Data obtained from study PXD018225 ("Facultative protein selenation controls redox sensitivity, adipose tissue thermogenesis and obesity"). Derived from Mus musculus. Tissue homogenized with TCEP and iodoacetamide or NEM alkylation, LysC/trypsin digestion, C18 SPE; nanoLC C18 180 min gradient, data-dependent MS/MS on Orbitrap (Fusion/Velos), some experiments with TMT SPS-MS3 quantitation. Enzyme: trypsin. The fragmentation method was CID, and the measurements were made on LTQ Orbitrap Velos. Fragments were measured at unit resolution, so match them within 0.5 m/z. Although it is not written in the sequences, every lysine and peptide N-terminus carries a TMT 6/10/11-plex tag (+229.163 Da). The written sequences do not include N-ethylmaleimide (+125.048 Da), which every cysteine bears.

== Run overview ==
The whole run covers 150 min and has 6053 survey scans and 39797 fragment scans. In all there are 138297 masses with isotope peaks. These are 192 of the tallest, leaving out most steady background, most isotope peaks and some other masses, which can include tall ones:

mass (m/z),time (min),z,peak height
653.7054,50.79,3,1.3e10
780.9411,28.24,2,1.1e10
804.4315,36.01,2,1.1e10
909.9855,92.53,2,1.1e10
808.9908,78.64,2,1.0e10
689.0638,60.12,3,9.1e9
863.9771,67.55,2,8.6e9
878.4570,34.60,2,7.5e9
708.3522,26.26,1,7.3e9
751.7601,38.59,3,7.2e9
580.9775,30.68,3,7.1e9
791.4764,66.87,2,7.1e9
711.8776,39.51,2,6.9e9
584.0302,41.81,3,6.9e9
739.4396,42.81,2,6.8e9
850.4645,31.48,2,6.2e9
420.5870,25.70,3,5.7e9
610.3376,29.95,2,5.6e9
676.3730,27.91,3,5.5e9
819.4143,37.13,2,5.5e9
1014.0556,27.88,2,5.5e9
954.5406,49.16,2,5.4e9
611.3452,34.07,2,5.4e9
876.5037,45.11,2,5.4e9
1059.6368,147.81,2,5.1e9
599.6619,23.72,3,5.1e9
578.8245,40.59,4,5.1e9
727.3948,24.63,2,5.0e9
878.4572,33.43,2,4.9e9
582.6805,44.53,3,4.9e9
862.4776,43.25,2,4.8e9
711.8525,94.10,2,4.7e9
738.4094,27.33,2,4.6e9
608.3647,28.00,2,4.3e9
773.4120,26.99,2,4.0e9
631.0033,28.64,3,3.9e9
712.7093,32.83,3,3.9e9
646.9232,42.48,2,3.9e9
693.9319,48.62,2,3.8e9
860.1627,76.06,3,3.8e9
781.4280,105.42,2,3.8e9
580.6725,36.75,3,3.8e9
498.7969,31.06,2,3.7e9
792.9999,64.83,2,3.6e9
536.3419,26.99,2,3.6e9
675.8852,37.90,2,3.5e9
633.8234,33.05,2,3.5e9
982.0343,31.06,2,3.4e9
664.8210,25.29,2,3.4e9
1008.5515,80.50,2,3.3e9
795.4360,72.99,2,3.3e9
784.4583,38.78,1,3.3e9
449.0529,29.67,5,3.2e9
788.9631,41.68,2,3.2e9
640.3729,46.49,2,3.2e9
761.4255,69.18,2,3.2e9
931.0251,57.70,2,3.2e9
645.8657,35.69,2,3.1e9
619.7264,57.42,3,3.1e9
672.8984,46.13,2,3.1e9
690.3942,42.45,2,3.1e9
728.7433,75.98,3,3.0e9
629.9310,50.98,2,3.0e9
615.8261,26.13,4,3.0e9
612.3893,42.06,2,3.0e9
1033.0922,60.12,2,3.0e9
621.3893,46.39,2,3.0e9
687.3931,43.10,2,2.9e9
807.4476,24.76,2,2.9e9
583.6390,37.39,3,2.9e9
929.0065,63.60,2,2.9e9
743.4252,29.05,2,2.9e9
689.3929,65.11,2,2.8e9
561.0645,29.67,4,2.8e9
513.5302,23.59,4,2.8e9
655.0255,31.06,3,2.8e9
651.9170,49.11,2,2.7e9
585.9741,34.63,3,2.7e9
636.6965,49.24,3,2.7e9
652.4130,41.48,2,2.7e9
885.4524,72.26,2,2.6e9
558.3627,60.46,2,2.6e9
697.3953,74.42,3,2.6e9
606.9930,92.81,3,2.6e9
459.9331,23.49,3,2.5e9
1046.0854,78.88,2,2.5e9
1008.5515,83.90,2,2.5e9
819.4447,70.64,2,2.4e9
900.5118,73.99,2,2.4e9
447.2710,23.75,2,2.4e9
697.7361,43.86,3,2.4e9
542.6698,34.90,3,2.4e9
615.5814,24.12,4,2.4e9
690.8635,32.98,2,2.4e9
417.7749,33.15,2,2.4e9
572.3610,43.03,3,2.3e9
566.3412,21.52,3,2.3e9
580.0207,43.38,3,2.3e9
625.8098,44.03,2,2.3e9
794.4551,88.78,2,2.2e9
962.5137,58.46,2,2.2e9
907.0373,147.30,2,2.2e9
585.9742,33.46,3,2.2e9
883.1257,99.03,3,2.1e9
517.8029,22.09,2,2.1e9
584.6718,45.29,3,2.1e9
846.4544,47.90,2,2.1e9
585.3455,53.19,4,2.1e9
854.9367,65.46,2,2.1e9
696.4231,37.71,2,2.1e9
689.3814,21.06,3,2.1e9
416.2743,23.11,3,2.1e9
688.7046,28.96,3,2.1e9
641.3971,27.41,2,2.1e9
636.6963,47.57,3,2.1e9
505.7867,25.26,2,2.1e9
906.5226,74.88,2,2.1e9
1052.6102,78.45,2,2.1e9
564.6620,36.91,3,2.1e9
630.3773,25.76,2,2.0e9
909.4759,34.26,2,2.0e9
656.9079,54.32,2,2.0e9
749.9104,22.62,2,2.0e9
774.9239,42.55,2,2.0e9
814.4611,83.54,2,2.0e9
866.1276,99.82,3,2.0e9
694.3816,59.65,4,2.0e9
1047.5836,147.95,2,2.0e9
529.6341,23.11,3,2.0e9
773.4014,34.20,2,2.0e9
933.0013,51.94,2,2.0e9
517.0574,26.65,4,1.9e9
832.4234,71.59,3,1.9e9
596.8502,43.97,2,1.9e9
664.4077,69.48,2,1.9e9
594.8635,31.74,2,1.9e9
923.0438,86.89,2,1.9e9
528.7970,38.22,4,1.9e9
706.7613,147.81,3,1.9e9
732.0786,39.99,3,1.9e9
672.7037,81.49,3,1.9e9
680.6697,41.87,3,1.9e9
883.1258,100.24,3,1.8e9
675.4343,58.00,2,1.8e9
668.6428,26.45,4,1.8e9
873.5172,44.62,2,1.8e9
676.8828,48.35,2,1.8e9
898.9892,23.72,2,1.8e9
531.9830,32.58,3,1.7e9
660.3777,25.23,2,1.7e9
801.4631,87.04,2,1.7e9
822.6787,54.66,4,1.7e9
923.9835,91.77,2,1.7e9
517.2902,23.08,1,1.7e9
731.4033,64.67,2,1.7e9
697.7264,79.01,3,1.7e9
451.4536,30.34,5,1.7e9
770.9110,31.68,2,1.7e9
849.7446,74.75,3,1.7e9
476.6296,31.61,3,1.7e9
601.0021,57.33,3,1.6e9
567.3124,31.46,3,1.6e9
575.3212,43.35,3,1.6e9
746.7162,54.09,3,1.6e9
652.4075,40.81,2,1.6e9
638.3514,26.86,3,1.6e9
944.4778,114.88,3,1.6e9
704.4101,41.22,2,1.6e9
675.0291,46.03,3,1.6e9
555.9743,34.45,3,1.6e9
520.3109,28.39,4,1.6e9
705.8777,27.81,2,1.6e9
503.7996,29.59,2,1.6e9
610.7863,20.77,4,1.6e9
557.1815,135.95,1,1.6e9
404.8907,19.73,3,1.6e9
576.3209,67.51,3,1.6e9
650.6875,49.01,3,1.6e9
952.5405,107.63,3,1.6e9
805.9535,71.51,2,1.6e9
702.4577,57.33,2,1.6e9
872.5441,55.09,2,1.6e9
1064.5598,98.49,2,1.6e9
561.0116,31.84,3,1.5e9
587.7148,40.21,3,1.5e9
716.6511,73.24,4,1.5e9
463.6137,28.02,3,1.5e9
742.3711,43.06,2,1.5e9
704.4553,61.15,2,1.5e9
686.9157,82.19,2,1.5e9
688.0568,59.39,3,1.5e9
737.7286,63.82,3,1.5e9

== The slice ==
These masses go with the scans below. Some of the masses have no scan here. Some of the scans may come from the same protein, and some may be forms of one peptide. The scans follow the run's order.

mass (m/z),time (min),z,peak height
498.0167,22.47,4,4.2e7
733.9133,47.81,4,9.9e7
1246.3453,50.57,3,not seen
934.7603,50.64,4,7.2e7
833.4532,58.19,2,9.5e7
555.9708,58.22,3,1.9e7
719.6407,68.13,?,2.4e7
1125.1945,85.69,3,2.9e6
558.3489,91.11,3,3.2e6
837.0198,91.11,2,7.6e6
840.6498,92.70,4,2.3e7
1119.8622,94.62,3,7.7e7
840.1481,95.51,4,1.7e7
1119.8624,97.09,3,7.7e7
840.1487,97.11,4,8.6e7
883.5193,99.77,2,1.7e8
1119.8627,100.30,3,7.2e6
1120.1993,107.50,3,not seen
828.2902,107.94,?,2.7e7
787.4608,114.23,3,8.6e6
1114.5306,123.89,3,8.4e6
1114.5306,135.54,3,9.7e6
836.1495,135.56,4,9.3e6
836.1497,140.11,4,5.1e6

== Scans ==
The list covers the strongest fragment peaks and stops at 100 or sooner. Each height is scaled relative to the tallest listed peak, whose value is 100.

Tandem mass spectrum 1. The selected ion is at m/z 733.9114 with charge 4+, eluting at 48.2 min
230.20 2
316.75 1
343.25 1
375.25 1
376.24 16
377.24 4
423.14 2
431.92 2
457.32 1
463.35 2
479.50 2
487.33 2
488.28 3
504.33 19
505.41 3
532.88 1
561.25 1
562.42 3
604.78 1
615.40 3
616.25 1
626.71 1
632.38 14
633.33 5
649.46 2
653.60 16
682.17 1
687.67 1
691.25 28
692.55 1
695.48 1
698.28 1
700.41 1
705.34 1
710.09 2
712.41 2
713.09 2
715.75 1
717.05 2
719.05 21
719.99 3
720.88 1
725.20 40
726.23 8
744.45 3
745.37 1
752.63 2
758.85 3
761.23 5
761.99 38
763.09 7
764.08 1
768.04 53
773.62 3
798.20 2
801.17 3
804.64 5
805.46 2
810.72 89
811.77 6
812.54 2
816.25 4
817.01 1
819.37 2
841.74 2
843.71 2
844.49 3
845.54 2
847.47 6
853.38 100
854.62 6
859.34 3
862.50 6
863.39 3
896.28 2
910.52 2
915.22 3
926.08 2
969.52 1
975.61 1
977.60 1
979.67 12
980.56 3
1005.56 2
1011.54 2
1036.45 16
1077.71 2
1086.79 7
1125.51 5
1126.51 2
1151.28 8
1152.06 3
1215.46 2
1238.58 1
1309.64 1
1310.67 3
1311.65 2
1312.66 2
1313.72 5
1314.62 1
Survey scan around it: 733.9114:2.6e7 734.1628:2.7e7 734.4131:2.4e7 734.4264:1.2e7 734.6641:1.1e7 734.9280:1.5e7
Peak assignments:
mz,ion
376.24,y(1)
504.33,y(2)
632.38,y(3)
862.50,y(5)
488.28,y(6) 2+
562.42,b(6) 2+
915.22,b(13) 2+
979.67,b(14) 2+
653.60,b(14) 3+
1036.45,b(15) 2+
691.25,b(15) 3+
1086.79,b(16) 2+
1151.28,b(17) 2+
768.04,b(17) 3+
810.72,b(18) 3+
853.38,b(19) 3+
487.33,y(2)-NH3
615.40,y(3)-NH3
744.45,y(4)-NH3
844.49,y(5)-H2O
719.05,b(16)-H2O 3+ or b(16)-NH3 3+
377.24,y(1) isotope
505.41,y(2) isotope
616.25,y(3)-NH3 isotope
633.33,y(3) isotope
745.37,y(4)-NH3 isotope
845.54,y(5)-H2O isotope
863.39,y(5) isotope
Proposed sequence: AAHKQEPGLGFSFELTEQQK
Chance of being right: 0.99
Source protein: Medium-chain specific acyl-CoA dehydrogenase, mitochondrial (Acadm, P45952)

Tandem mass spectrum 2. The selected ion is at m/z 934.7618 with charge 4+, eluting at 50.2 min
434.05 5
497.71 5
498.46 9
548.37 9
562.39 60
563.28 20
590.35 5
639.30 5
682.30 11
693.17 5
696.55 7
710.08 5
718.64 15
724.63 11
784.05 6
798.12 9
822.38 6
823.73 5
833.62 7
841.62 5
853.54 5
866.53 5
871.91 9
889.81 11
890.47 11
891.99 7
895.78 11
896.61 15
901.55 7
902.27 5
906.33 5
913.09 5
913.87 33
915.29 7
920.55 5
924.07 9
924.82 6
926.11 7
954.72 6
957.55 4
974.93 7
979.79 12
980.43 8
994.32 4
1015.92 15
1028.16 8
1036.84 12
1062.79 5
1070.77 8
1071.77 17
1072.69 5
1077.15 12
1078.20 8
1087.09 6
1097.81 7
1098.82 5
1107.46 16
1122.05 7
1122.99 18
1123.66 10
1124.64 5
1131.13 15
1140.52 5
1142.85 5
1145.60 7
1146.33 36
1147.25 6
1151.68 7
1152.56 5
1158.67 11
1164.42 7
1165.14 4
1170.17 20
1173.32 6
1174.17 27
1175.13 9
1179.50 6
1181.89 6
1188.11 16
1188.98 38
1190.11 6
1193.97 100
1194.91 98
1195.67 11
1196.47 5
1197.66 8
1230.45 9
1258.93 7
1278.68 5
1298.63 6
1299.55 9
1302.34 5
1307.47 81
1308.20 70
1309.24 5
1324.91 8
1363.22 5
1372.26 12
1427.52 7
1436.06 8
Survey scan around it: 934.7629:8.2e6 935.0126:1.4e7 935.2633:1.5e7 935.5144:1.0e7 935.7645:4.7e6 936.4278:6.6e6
Against scan 1, this peptide measures about 803.40 Da heavier. The peaks in common include scan 1's b(6) 2+ and b(14) 2+. Shifted by that mass, divided by the ion's charge: that scan's y(6) 2+ to 889.81 (y(13) 2+ here).
Peak assignments:
mz,ion
822.38,y(7)
718.64,y(10) 2+
889.81,y(13) 2+
954.72,y(14) 2+
1071.77,y(16) 2+
1230.45,y(19) 2+
1307.47,y(21) 2+
871.91,y(21) 3+
1146.33,y(26) 3+
866.53,b(4)
1123.66,b(6)
562.39,b(6) 2+
724.63,b(10) 2+
798.12,b(11) 2+
979.79,b(14) 2+
1188.11,b(26) 3+
1124.64,b(6) isotope
Proposed sequence: AAHKQEPGLGFSFELTEQQKEFQATAR
Chance of being right: 0.99
Source protein: Medium-chain specific acyl-CoA dehydrogenase, mitochondrial (Acadm, P45952)

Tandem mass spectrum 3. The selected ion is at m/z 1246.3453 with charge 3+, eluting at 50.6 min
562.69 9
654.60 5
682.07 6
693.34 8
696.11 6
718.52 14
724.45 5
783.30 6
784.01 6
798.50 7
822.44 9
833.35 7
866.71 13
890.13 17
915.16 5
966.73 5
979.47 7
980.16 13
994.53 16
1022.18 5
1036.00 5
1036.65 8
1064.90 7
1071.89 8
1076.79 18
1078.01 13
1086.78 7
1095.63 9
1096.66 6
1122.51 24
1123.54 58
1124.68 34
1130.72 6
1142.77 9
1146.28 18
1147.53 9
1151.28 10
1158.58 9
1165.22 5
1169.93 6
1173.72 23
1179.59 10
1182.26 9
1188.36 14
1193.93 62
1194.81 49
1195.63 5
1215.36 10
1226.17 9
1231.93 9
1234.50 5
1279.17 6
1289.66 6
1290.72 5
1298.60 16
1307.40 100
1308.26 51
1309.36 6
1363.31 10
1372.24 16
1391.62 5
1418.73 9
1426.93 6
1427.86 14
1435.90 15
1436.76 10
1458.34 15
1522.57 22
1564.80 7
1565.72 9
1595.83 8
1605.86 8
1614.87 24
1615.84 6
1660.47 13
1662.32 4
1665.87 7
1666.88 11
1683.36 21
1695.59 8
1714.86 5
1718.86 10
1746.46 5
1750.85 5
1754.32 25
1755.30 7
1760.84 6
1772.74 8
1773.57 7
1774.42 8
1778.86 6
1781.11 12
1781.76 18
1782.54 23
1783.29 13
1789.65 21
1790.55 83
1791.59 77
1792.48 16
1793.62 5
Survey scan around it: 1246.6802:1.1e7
Peak assignments:
mz,ion
693.34,y(6)
822.44,y(7)
1179.59,y(8)
718.52,y(10) 2+
1564.80,y(11)
1665.87,y(12)
1778.86,y(13)
890.13,y(13) 2+
1071.89,y(16) 2+
1173.72,y(18) 2+
1076.79,y(24) 3+
1683.36,y(25) 2+
1122.51,y(25) 3+
1718.86,y(26) 2+
994.53,b(5)
1123.54,b(6)
724.45,b(10) 2+
979.47,b(14) 2+
1036.00,b(15) 2+
1086.78,b(16) 2+
1151.28,b(17) 2+
1215.36,b(18) 2+
1279.17,b(19) 2+
1522.57,b(21) 2+
1595.83,b(22) 2+
1695.59,b(24) 2+
1781.76,b(26) 2+
1289.66,y(9)-H2O
1418.73,y(10)-NH3
1760.84,y(13)-H2O
1307.40,y(21) 2+ or y(9)
1435.90,y(23) 2+ or y(10)
1124.68,b(6) isotope
1290.72,y(9)-H2O isotope
Proposed sequence: AAHKQEPGLGFSFELTEQQKEFQATAR as its M+1 isotope
Chance of being right: 0.70
Runners-up: AAHKQ(+0.98)EPGLGFSFELTEQQKEFQATAR [0.10]; AAHKQEPGLGFSFELTEQQ(+0.98)KEFQATAR [0.05]
Source protein: Medium-chain specific acyl-CoA dehydrogenase, mitochondrial (Acadm, P45952)

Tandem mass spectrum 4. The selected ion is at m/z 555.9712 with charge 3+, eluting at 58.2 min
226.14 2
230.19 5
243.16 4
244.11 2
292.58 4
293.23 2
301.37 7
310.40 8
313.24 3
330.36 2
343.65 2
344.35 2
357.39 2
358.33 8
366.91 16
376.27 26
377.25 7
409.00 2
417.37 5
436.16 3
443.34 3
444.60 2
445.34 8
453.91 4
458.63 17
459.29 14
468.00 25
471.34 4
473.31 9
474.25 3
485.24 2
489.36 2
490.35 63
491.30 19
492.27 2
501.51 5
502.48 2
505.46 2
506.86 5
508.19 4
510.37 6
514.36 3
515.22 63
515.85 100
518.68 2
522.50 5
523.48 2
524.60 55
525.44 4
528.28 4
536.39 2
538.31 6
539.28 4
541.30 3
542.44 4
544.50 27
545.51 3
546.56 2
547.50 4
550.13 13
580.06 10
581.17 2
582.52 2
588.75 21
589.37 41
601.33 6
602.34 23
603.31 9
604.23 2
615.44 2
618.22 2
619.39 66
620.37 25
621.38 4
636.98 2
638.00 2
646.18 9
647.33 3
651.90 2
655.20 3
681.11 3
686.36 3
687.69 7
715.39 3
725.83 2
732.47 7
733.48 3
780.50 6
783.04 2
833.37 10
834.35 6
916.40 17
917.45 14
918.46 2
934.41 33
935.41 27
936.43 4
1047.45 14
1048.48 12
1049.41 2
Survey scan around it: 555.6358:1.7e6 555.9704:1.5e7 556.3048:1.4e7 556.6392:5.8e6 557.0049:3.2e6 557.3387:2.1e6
Peak assignments:
mz,ion
376.27,y(1)
490.35,y(2)
619.39,y(3)
310.40,y(3) 2+
732.47,y(4)
366.91,y(4) 2+
686.36,b(3)
833.37,b(4)
934.41,b(5)
468.00,b(5) 2+
1047.45,b(6)
524.60,b(6) 2+
588.75,b(7) 2+
473.31,y(2)-NH3
601.33,y(3)-H2O
602.34,y(3)-NH3
916.40,b(5)-H2O
458.63,b(5)-H2O 2+
515.22,b(6)-H2O 2+
580.06,b(7)-H2O 2+
550.13,precursor-H2O 3+
377.25,y(1) isotope
474.25,y(2)-NH3 isotope
491.30,y(2) isotope
603.31,y(3)-NH3 isotope
620.37,y(3) isotope
733.48,y(4) isotope
834.35,b(4) isotope
Proposed sequence: EVCFTIENK
Chance of being right: 0.99
Source protein: Staphylococcal nuclease domain-containing protein 1 (Snd1, Q78PY7)

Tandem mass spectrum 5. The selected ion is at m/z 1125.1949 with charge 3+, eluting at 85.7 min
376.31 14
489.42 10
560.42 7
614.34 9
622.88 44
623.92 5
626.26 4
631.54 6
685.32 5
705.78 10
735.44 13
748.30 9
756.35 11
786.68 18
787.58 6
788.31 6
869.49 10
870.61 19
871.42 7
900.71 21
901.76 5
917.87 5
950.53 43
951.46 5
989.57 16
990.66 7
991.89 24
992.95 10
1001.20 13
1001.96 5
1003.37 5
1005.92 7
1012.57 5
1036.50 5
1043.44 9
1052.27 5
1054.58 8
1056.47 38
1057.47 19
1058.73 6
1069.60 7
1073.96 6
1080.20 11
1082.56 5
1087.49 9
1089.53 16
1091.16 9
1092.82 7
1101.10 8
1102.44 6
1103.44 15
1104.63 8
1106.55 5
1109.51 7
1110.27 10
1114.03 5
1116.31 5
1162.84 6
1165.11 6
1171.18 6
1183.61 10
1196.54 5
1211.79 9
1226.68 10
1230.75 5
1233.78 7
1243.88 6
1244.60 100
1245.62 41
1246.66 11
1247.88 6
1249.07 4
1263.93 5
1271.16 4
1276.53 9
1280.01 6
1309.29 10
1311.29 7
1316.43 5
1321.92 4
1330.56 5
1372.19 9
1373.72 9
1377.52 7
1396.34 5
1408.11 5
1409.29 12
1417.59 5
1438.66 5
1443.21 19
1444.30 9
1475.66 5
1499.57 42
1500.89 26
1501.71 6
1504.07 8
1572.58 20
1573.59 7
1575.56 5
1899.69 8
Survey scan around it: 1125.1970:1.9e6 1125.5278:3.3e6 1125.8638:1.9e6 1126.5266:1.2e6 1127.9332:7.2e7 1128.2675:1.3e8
Peak assignments:
mz,ion
376.31,y(1)
489.42,y(2)
560.42,y(3)
631.54,y(4)
989.57,y(8)
1244.60,y(11)
622.88,y(11) 2+
1373.72,y(12)
735.44,b(4)
1110.27,b(7)
1572.58,b(10)
1899.69,b(12)
950.53,b(12) 2+
1001.20,b(13) 2+
1114.03,b(15) 2+
1372.19,b(21) 2+
1443.21,b(23) 2+
614.34,y(4)-NH3
1043.44,y(9)-NH3
1226.68,y(11)-H2O
991.89,b(13)-H2O 2+
1056.47,b(14)-H2O 2+
1499.57,b(24) 2+ or y(24) 2+
990.66,y(8) isotope
1245.62,y(11) isotope
1573.59,b(10) isotope
Proposed sequence: M(+15.99)TEQPMM(+15.99)CAYCVTEPSAGSDVAAIK
Chance of being right: 0.40
Runners-up: M(+15.99)TEQPM(+15.99)MCAYCVTEPSAGSDVAAIK [0.40]; MTEQPM(+15.99)M(+15.99)CAYCVTEPSAGSDVAAIK [0.20]
Source protein: Medium-chain specific acyl-CoA dehydrogenase, mitochondrial (Acadm, P45952)

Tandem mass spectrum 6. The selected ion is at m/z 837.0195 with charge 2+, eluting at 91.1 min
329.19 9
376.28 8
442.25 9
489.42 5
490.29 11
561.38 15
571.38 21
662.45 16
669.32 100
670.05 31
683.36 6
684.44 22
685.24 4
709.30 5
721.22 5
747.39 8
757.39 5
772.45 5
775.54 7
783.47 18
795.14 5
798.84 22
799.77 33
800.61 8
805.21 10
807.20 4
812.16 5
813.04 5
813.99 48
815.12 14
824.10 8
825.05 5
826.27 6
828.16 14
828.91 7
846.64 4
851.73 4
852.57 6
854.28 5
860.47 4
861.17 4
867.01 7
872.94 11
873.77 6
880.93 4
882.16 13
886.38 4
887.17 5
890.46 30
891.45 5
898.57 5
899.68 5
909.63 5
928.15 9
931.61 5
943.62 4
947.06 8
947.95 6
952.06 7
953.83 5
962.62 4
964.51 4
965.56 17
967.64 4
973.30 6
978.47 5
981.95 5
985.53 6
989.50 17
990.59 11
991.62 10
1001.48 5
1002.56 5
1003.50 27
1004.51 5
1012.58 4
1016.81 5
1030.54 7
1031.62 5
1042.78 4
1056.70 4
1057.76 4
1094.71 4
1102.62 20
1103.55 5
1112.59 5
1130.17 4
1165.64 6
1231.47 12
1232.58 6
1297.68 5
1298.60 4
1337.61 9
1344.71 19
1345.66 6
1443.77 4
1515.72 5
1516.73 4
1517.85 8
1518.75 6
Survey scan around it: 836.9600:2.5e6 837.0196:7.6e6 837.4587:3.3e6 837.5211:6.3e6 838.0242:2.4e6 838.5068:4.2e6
Peak assignments:
mz,ion
376.28,y(1)
490.29,y(2)
561.38,y(3)
662.45,y(4)
775.54,y(5)
890.46,y(6)
989.50,y(7)
1102.62,y(8)
1344.71,y(10)
329.19,b(1)
442.25,b(2)
571.38,b(3)
684.44,b(4)
783.47,b(5)
898.57,b(6)
1112.59,b(8)
1297.68,b(10)
757.39,y(5)-H2O
1094.71,b(8)-H2O
1165.64,b(9)-H2O
828.16,precursor-H2O 2+
685.24,b(4) isotope
891.45,y(6) isotope
990.59,y(7) isotope
1103.55,y(8) isotope
1298.60,b(10) isotope
1345.66,y(10) isotope
Proposed sequence: VLELVS(+27.99)ITANK
Chance of being right: 0.90
Source protein: Serine hydroxymethyltransferase, mitochondrial (Shmt2, Q9CZN7)

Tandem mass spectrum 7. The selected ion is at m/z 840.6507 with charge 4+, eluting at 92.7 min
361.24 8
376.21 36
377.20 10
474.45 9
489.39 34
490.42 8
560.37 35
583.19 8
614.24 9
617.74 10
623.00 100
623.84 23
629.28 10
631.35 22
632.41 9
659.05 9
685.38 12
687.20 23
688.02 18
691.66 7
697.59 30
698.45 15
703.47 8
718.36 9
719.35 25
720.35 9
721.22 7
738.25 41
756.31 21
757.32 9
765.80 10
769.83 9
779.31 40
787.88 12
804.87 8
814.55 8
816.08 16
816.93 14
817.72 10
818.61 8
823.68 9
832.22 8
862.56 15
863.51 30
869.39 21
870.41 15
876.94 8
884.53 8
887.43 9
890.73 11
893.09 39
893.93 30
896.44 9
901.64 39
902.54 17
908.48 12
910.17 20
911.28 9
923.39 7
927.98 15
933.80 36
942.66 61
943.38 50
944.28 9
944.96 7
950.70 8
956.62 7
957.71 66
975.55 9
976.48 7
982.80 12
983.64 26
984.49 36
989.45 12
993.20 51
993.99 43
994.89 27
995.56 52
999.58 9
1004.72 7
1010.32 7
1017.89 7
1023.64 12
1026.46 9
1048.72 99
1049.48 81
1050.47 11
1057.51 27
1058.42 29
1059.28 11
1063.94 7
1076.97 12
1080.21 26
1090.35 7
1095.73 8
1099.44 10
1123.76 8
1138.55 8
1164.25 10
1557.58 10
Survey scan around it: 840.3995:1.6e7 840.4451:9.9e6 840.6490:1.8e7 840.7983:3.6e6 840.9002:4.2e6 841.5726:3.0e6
Peak assignments:
mz,ion
376.21,y(1)
489.39,y(2)
560.37,y(3)
631.35,y(4)
989.45,y(8)
623.00,y(11) 2+
738.25,y(13) 2+
787.88,y(14) 2+
901.64,y(15) 2+
361.24,b(1)
719.35,b(4)
942.66,b(12) 2+
993.20,b(13) 2+
1057.51,b(14) 2+
1123.76,y(18)-H2O 2+
1048.72,b(14)-H2O 2+
377.20,y(1) isotope
490.42,y(2) isotope
632.41,y(4) isotope
720.35,b(4) isotope
Proposed sequence: MTEQPMM(+15.99)CAYCVTEPSAGSDVAAIK as its M+2 isotope
Chance of being right: 0.55
Runners-up: MTEQPM(+15.99)MCAYCVTEPSAGSDVAAIK as its M+2 isotope [0.35]; MTEQP(+15.99)MMCAYCVTEPSAGSDVAAIK as its M+2 isotope [0.05]
Source protein: Medium-chain specific acyl-CoA dehydrogenase, mitochondrial (Acadm, P45952)

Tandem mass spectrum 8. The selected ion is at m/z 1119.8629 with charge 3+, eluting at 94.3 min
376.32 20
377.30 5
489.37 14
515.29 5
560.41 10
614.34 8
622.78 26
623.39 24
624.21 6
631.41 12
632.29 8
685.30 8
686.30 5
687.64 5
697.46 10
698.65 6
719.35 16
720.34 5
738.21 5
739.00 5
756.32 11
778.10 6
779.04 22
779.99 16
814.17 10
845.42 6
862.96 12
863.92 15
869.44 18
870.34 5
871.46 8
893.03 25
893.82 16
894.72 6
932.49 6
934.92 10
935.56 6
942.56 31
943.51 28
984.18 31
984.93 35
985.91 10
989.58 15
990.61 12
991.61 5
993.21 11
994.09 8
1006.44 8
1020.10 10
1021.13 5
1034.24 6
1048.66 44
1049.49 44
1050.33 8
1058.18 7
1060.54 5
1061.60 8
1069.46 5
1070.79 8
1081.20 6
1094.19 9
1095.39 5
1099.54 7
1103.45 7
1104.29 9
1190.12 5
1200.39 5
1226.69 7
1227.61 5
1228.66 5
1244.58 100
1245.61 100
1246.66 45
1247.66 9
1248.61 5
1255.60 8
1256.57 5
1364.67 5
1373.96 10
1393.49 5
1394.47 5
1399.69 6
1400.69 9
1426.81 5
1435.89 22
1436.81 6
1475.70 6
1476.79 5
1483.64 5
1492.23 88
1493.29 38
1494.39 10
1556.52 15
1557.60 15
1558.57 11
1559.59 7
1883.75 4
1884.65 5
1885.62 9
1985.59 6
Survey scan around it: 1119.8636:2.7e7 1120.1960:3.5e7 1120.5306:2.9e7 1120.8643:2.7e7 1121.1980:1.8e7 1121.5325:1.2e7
Peak assignments:
mz,ion
376.32,y(1)
489.37,y(2)
560.41,y(3)
631.41,y(4)
845.42,y(6)
932.49,y(7)
989.58,y(8)
1060.54,y(9)
1244.58,y(11)
622.78,y(11) 2+
687.64,y(12) 2+
719.35,b(4)
1393.49,b(9)
697.46,b(9) 2+
1556.52,b(10)
1883.75,b(12)
942.56,b(12) 2+
993.21,b(13) 2+
1399.69,b(22) 2+
1226.69,y(11)-H2O
984.18,b(13)-H2O 2+
1048.66,b(14)-H2O 2+
377.30,y(1) isotope
720.34,b(4) isotope
990.61,y(8) isotope
1227.61,y(11)-H2O isotope
1394.47,b(9) isotope
1557.60,b(10) isotope
1884.65,b(12) isotope
Proposed sequence: MTEQPMM(+15.99)CAYCVTEPSAGSDVAAIK
Chance of being right: 0.45
Runners-up: MTEQPM(+15.99)MCAYCVTEPSAGSDVAAIK [0.45]; M(+15.99)TEQPMMCAYCVTEPSAGSDVAAIK [0.05]
Source protein: Medium-chain specific acyl-CoA dehydrogenase, mitochondrial (Acadm, P45952)

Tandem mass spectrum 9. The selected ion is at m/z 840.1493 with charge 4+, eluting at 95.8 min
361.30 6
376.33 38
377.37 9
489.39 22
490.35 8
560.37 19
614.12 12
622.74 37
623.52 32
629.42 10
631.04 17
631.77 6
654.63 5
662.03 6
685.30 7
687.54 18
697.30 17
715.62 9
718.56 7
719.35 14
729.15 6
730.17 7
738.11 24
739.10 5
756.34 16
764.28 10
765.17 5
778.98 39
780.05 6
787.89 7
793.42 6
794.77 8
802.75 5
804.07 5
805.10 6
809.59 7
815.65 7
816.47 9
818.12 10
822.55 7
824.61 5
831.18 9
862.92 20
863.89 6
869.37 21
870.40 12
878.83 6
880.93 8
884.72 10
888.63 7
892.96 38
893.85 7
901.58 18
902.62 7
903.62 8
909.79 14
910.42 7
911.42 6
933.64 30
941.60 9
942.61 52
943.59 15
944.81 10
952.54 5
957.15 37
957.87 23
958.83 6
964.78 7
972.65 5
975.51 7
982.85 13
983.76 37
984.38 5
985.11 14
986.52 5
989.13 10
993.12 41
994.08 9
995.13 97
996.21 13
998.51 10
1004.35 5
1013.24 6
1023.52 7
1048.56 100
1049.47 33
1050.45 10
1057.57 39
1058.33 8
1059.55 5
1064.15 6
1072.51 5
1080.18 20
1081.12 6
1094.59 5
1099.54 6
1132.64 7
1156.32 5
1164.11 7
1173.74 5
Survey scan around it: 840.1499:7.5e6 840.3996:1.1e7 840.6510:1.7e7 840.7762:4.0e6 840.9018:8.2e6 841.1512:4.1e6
Peak assignments:
mz,ion
376.33,y(1)
489.39,y(2)
560.37,y(3)
687.54,y(12) 2+
738.11,y(13) 2+
901.58,y(15) 2+
982.85,y(16) 2+
1132.64,y(18) 2+
361.30,b(1)
719.35,b(4)
816.47,b(5)
1094.59,b(7)
942.61,b(12) 2+
993.12,b(13) 2+
1057.57,b(14) 2+
1048.56,b(14)-H2O 2+
377.37,y(1) isotope
490.35,y(2) isotope
Proposed sequence: MTEQPMM(+15.99)CAYCVTEPSAGSDVAAIK
Chance of being right: 0.50
Runners-up: MTEQPM(+15.99)MCAYCVTEPSAGSDVAAIK [0.45]
Source protein: Medium-chain specific acyl-CoA dehydrogenase, mitochondrial (Acadm, P45952)

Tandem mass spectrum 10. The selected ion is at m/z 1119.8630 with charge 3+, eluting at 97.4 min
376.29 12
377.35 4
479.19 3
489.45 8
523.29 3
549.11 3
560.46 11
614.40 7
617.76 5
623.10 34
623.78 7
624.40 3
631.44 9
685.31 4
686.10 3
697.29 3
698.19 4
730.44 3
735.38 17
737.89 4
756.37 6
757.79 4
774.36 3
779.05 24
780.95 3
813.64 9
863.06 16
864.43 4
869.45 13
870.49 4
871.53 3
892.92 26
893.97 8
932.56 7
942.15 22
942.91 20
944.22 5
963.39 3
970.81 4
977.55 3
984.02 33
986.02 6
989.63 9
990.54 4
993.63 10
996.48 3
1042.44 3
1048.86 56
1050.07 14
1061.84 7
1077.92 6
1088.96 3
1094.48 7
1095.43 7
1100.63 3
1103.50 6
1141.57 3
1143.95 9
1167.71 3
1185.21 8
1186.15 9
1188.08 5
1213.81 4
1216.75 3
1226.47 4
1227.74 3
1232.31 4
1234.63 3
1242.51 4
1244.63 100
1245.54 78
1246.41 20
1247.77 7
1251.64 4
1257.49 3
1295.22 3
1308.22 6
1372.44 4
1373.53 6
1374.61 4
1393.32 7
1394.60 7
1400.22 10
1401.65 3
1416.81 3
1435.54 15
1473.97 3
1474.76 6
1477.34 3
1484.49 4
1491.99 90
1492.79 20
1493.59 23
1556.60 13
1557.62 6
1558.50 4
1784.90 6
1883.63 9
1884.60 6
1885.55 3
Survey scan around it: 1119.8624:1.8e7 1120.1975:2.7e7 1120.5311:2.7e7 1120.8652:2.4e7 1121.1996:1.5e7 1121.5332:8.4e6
Peak assignments:
mz,ion
376.29,y(1)
489.45,y(2)
560.46,y(3)
631.44,y(4)
730.44,y(5)
932.56,y(7)
989.63,y(8)
1244.63,y(11)
623.10,y(11) 2+
1474.76,y(13)
737.89,y(13) 2+
735.38,b(4)
963.39,b(6)
1094.48,b(7)
1556.60,b(10)
1185.21,b(17) 2+
1435.54,b(23) 2+
1491.99,b(24) 2+
614.40,y(4)-NH3
1227.74,y(11)-NH3
984.02,b(13)-H2O 2+
1048.86,b(14)-H2O 2+
990.54,y(8) isotope
1245.54,y(11) isotope
1557.62,b(10) isotope
Proposed sequence: M(+15.99)TEQPMMCAYCVTEPSAGSDVAAIK
Chance of being right: 0.95
Source protein: Medium-chain specific acyl-CoA dehydrogenase, mitochondrial (Acadm, P45952)

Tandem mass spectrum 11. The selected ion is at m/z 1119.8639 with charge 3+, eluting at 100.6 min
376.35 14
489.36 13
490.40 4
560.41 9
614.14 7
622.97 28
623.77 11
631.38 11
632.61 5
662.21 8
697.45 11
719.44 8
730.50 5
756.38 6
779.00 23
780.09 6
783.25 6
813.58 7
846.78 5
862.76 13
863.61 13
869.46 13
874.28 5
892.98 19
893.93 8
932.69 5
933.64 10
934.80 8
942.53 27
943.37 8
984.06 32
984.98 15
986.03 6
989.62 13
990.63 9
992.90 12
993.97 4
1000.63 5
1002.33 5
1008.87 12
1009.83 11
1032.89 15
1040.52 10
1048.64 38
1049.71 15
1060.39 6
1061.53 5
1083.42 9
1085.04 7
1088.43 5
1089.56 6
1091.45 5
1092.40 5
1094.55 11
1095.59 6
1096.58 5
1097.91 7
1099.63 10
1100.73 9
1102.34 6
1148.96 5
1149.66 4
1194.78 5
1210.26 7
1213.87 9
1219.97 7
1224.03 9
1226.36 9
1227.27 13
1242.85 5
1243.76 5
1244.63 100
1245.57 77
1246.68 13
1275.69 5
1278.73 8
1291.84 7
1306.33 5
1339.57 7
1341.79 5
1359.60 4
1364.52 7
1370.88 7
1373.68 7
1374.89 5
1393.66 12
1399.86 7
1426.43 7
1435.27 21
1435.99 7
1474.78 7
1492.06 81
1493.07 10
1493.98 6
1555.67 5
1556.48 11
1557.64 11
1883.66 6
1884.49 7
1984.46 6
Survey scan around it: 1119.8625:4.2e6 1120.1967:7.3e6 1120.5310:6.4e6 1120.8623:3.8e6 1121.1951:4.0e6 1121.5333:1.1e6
Peak assignments:
mz,ion
376.35,y(1)
489.36,y(2)
560.41,y(3)
631.38,y(4)
730.50,y(5)
932.69,y(7)
989.62,y(8)
1244.63,y(11)
622.97,y(11) 2+
1373.68,y(12)
1474.78,y(13)
719.44,b(4)
1094.55,b(7)
1393.66,b(9)
697.45,b(9) 2+
1883.66,b(12)
942.53,b(12) 2+
992.90,b(13) 2+
1149.66,b(16) 2+
1213.87,b(18) 2+
1399.86,b(22) 2+
1435.27,b(23) 2+
1492.06,b(24) 2+
933.64,b(12)-H2O 2+
984.06,b(13)-H2O 2+
1048.64,b(14)-H2O 2+
490.40,y(2) isotope
990.63,y(8) isotope
1095.59,b(7) isotope
1245.57,y(11) isotope
1884.49,b(12) isotope
Proposed sequence: MTEQPMM(+15.99)CAYCVTEPSAGSDVAAIK
Chance of being right: 0.40
Runners-up: MTEQPM(+15.99)MCAYCVTEPSAGSDVAAIK [0.40]; M(+15.99)TEQPMMCAYCVTEPSAGSDVAAIK [0.15]
Source protein: Medium-chain specific acyl-CoA dehydrogenase, mitochondrial (Acadm, P45952)

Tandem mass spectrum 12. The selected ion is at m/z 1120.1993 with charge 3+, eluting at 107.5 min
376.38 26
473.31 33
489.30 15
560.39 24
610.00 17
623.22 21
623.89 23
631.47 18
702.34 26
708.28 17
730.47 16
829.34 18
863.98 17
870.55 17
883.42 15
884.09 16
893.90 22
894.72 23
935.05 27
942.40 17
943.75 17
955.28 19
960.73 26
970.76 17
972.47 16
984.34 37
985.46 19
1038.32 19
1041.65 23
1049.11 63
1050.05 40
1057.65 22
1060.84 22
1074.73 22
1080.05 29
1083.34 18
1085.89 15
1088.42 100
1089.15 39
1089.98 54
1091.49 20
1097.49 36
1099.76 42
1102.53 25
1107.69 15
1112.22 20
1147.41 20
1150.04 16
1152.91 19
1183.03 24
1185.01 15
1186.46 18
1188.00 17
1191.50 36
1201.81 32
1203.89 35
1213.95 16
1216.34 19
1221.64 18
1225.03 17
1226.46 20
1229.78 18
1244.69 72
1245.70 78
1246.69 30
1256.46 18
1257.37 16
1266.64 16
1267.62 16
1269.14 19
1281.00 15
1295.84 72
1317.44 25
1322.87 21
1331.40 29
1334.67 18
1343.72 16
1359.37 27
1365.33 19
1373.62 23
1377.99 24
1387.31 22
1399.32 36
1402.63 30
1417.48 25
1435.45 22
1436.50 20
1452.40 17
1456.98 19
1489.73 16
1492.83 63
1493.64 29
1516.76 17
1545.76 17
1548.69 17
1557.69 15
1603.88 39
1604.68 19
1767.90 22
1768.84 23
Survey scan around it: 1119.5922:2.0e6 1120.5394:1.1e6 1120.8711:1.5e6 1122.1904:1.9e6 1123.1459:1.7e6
Peak assignments:
mz,ion
376.38,y(1)
489.30,y(2)
560.39,y(3)
631.47,y(4)
730.47,y(5)
1244.69,y(11)
1373.62,y(12)
942.40,b(12) 2+
1057.65,b(14) 2+
1185.01,b(17) 2+
1399.32,b(22) 2+
1435.45,b(23) 2+
Proposed sequence: M(+15.99)TEQPMMCAYCVTEPSAGSDVAAIK as its M+1 isotope
Chance of being right: 0.30
Runners-up: MTEQPM(+15.99)MCAYCVTEPSAGSDVAAIK as its M+1 isotope [0.30]; MTEQPMM(+15.99)CAYCVTEPSAGSDVAAIK as its M+1 isotope [0.25]
Source protein: Medium-chain specific acyl-CoA dehydrogenase, mitochondrial (Acadm, P45952)

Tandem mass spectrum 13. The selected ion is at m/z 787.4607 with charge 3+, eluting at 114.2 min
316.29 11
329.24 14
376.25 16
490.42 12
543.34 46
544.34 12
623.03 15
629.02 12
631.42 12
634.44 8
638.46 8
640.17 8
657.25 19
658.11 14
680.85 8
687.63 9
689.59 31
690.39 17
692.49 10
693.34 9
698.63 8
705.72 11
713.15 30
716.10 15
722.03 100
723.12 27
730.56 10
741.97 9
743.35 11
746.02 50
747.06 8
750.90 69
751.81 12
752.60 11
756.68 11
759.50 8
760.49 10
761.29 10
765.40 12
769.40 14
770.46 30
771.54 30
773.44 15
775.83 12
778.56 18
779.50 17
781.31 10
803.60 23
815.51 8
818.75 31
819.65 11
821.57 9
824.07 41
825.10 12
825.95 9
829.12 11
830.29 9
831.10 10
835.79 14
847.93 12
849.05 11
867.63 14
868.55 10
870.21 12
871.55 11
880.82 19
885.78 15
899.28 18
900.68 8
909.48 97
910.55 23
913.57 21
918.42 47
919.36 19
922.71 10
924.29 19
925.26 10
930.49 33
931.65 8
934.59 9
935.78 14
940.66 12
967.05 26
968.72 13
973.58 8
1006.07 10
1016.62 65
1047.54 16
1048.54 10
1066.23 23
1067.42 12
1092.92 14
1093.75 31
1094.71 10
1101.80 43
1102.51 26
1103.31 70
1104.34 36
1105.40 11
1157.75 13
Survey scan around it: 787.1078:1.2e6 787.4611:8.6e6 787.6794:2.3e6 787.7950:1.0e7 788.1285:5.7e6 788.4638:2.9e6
Peak assignments:
mz,ion
631.42,y(3)
760.49,y(4)
930.49,y(6)
1157.75,y(8)
629.02,y(9) 2+
657.25,y(10) 2+
722.03,y(11) 2+
909.48,y(14) 2+
967.05,y(15) 2+
1016.62,y(16) 2+
329.24,b(1)
543.34,b(3)
918.42,b(6)
1047.54,b(7)
716.10,b(11) 2+
1093.75,b(16) 2+
544.34,b(3) isotope
919.36,b(6) isotope
931.65,y(6) isotope
1048.54,b(7) isotope
Proposed sequence: VVDFIDEGVNIGLEVKR
Chance of being right: 0.99
Source protein: Serine hydroxymethyltransferase, mitochondrial (Shmt2, Q9CZN7)

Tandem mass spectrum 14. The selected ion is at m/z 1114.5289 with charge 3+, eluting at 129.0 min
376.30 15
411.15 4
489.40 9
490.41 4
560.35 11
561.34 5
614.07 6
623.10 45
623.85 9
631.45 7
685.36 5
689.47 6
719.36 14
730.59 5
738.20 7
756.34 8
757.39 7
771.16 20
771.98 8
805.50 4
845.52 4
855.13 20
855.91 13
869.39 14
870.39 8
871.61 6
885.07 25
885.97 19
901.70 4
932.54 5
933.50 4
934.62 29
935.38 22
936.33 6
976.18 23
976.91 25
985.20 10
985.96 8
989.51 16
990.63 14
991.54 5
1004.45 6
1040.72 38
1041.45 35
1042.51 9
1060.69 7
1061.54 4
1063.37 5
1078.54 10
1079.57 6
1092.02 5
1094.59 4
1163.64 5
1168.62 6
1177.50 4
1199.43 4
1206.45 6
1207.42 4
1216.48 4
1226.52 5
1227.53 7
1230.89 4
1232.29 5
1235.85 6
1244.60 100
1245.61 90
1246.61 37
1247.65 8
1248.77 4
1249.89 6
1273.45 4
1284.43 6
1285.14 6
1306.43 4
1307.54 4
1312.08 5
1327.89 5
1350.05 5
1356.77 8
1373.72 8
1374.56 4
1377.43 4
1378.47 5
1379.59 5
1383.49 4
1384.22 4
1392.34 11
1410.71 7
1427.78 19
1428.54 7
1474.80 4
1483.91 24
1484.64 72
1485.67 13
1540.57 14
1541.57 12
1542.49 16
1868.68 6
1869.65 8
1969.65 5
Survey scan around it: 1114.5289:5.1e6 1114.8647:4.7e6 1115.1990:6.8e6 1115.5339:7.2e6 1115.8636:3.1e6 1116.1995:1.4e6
Against scan 10, the neutral mass is about 16.00 Da lighter. The peaks in common include scan 10's y(3), y(4), y(5), y(7), y(8), y(11), y(11) 2+ and y(13). Shifted by that mass, divided by the ion's charge: scan 10's b(4) to 719.36, b(7) to 1078.54, b(10) to 1540.57, b(24) 2+ to 1483.91.
Peak assignments:
mz,ion
376.30,y(1)
489.40,y(2)
560.35,y(3)
631.45,y(4)
730.59,y(5)
845.52,y(6)
932.54,y(7)
989.51,y(8)
1060.69,y(9)
1244.60,y(11)
623.10,y(11) 2+
1373.72,y(12)
1474.80,y(13)
1312.08,y(21) 2+
719.36,b(4)
1078.54,b(7)
1377.43,b(9)
1540.57,b(10)
885.07,b(11) 2+
934.62,b(12) 2+
985.20,b(13) 2+
1483.91,b(24) 2+
1040.72,b(14)-H2O 2+
490.41,y(2) isotope
561.34,y(3) isotope
1061.54,y(9) isotope
1079.57,b(7) isotope
1245.61,y(11) isotope
1374.56,y(12) isotope
1541.57,b(10) isotope
Proposed sequence: MTEQPMMCAYCVTEPSAGSDVAAIK
Chance of being right: 0.99
Source protein: Medium-chain specific acyl-CoA dehydrogenase, mitochondrial (Acadm, P45952)

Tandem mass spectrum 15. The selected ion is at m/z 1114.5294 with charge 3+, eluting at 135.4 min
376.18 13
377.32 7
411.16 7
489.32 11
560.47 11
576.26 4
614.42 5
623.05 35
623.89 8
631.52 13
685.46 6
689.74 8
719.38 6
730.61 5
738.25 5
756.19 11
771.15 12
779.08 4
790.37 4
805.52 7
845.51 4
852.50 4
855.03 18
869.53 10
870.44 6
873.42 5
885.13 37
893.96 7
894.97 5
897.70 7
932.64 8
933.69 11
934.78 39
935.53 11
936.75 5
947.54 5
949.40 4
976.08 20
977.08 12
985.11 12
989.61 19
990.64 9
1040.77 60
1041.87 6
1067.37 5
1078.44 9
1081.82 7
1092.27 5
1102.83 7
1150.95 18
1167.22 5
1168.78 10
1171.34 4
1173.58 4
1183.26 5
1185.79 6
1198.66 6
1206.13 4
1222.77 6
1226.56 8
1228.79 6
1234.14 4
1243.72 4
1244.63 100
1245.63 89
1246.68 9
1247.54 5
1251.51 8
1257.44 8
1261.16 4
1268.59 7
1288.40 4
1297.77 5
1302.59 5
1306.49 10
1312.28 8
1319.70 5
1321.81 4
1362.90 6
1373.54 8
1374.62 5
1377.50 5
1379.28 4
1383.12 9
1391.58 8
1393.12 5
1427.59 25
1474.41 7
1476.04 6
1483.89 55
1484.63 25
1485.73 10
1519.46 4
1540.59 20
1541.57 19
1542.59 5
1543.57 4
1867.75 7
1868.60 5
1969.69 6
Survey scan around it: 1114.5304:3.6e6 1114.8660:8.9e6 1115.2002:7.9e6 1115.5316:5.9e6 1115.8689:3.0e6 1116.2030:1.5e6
The same precursor as scan 14, but 6 min later. Recurring here: that scan's y(5), y(6), y(7), y(8), y(11), y(11) 2+, y(12) and y(21) 2+.
Peak assignments:
mz,ion
376.18,y(1)
489.32,y(2)
560.47,y(3)
631.52,y(4)
730.61,y(5)
845.51,y(6)
932.64,y(7)
989.61,y(8)
1244.63,y(11)
623.05,y(11) 2+
1373.54,y(12)
1312.28,y(21) 2+
719.38,b(4)
947.54,b(6)
1078.44,b(7)
1377.50,b(9)
1540.59,b(10)
885.13,b(11) 2+
1867.75,b(12)
934.78,b(12) 2+
985.11,b(13) 2+
1391.58,b(22) 2+
1427.59,b(23) 2+
1483.89,b(24) 2+
614.42,y(4)-NH3
1226.56,y(11)-H2O
976.08,b(13)-H2O 2+
1040.77,b(14)-H2O 2+
1306.49,b(8) or b(20) 2+
990.64,y(8) isotope
1245.63,y(11) isotope
1374.62,y(12) isotope
1541.57,b(10) isotope
1868.60,b(12) isotope
Proposed sequence: MTEQPMMCAYCVTEPSAGSDVAAIK
Chance of being right: 0.99
Source protein: Medium-chain specific acyl-CoA dehydrogenase, mitochondrial (Acadm, P45952)

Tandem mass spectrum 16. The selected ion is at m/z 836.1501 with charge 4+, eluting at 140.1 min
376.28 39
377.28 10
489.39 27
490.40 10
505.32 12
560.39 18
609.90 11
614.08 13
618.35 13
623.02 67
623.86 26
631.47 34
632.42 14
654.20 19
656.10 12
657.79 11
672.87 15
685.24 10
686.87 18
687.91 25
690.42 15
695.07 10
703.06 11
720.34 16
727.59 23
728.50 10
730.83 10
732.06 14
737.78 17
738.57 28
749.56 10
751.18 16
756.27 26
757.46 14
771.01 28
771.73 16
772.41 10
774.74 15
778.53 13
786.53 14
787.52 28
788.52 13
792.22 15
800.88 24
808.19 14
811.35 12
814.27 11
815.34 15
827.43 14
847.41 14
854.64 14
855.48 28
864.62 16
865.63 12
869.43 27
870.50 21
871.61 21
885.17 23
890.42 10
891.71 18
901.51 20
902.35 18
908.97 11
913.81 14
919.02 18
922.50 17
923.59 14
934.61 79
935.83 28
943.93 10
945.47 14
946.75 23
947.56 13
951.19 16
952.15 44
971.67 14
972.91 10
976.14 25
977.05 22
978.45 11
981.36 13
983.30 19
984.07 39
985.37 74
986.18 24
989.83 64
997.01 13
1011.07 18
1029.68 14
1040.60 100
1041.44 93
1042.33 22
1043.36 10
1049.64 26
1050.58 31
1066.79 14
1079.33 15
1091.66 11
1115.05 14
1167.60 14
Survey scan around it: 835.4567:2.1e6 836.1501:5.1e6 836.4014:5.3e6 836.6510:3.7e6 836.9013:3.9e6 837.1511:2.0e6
Same neutral mass as scan 15, at another charge, but 5 min later. Shared peaks include scan 15's b(12) 2+, b(13) 2+, y(1), y(2), y(3), y(4), y(8) and y(11) 2+.
Peak assignments:
mz,ion
376.28,y(1)
489.39,y(2)
560.39,y(3)
631.47,y(4)
989.83,y(8)
623.02,y(11) 2+
787.52,y(14) 2+
901.51,y(15) 2+
983.30,y(16) 2+
934.61,b(12) 2+
985.37,b(13) 2+
1049.64,b(14) 2+
1040.60,b(14)-H2O 2+
377.28,y(1) isotope
490.40,y(2) isotope
632.42,y(4) isotope
Proposed sequence: MTEQPMMCAYCVTEPSAGSDVAAIK
Chance of being right: 0.99
Source protein: Medium-chain specific acyl-CoA dehydrogenase, mitochondrial (Acadm, P45952)

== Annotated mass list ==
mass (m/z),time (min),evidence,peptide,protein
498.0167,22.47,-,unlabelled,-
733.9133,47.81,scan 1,AAHKQEPGLGFSFELTEQQK,Acadm
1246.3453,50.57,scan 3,AAHKQEPGLGFSFELTEQQKEFQATAR as its M+1 isotope (modification uncertain),Acadm
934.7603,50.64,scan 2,AAHKQEPGLGFSFELTEQQKEFQATAR,Acadm
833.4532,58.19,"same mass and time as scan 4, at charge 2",EVCFTIENK,Snd1
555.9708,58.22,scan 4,EVCFTIENK,Snd1
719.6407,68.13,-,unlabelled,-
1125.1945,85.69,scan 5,M(+15.99)TEQPMM(+15.99)CAYCVTEPSAGSDVAAIK (site uncertain),Acadm
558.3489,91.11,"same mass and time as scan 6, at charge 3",VLELVS(+27.99)ITANK,Shmt2
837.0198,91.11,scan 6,VLELVS(+27.99)ITANK,Shmt2
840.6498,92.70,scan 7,MTEQPMM(+15.99)CAYCVTEPSAGSDVAAIK as its M+2 isotope (site uncertain),Acadm
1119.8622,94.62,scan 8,MTEQPMM(+15.99)CAYCVTEPSAGSDVAAIK (site uncertain),Acadm
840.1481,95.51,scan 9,MTEQPMM(+15.99)CAYCVTEPSAGSDVAAIK (site uncertain),Acadm
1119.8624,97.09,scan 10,M(+15.99)TEQPMMCAYCVTEPSAGSDVAAIK,Acadm
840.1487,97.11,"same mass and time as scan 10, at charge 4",M(+15.99)TEQPMMCAYCVTEPSAGSDVAAIK,Acadm
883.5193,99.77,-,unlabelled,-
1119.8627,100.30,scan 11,MTEQPMM(+15.99)CAYCVTEPSAGSDVAAIK (site uncertain),Acadm
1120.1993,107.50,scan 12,M(+15.99)TEQPMMCAYCVTEPSAGSDVAAIK as its M+1 isotope (site uncertain),Acadm
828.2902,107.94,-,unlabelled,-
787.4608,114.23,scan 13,VVDFIDEGVNIGLEVKR,Shmt2
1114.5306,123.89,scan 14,MTEQPMMCAYCVTEPSAGSDVAAIK,Acadm
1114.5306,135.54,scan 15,MTEQPMMCAYCVTEPSAGSDVAAIK,Acadm
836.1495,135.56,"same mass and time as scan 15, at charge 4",MTEQPMMCAYCVTEPSAGSDVAAIK,Acadm
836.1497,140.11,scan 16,MTEQPMMCAYCVTEPSAGSDVAAIK,Acadm

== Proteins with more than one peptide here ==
- Scans 1, 2, 3, 5, 7, 8, 9, 10, 11, 12, 14, 15 and 16: 3 peptides of Medium-chain specific acyl-CoA dehydrogenase, mitochondrial (Acadm, P45952). These scans cover residues 27-53 and 149-173 of its 421 residues.
- Scans 6 and 13: 2 peptides of Serine hydroxymethyltransferase, mitochondrial (Shmt2, Q9CZN7). These scans cover residues 399-409 and 444-460 of its 504 residues.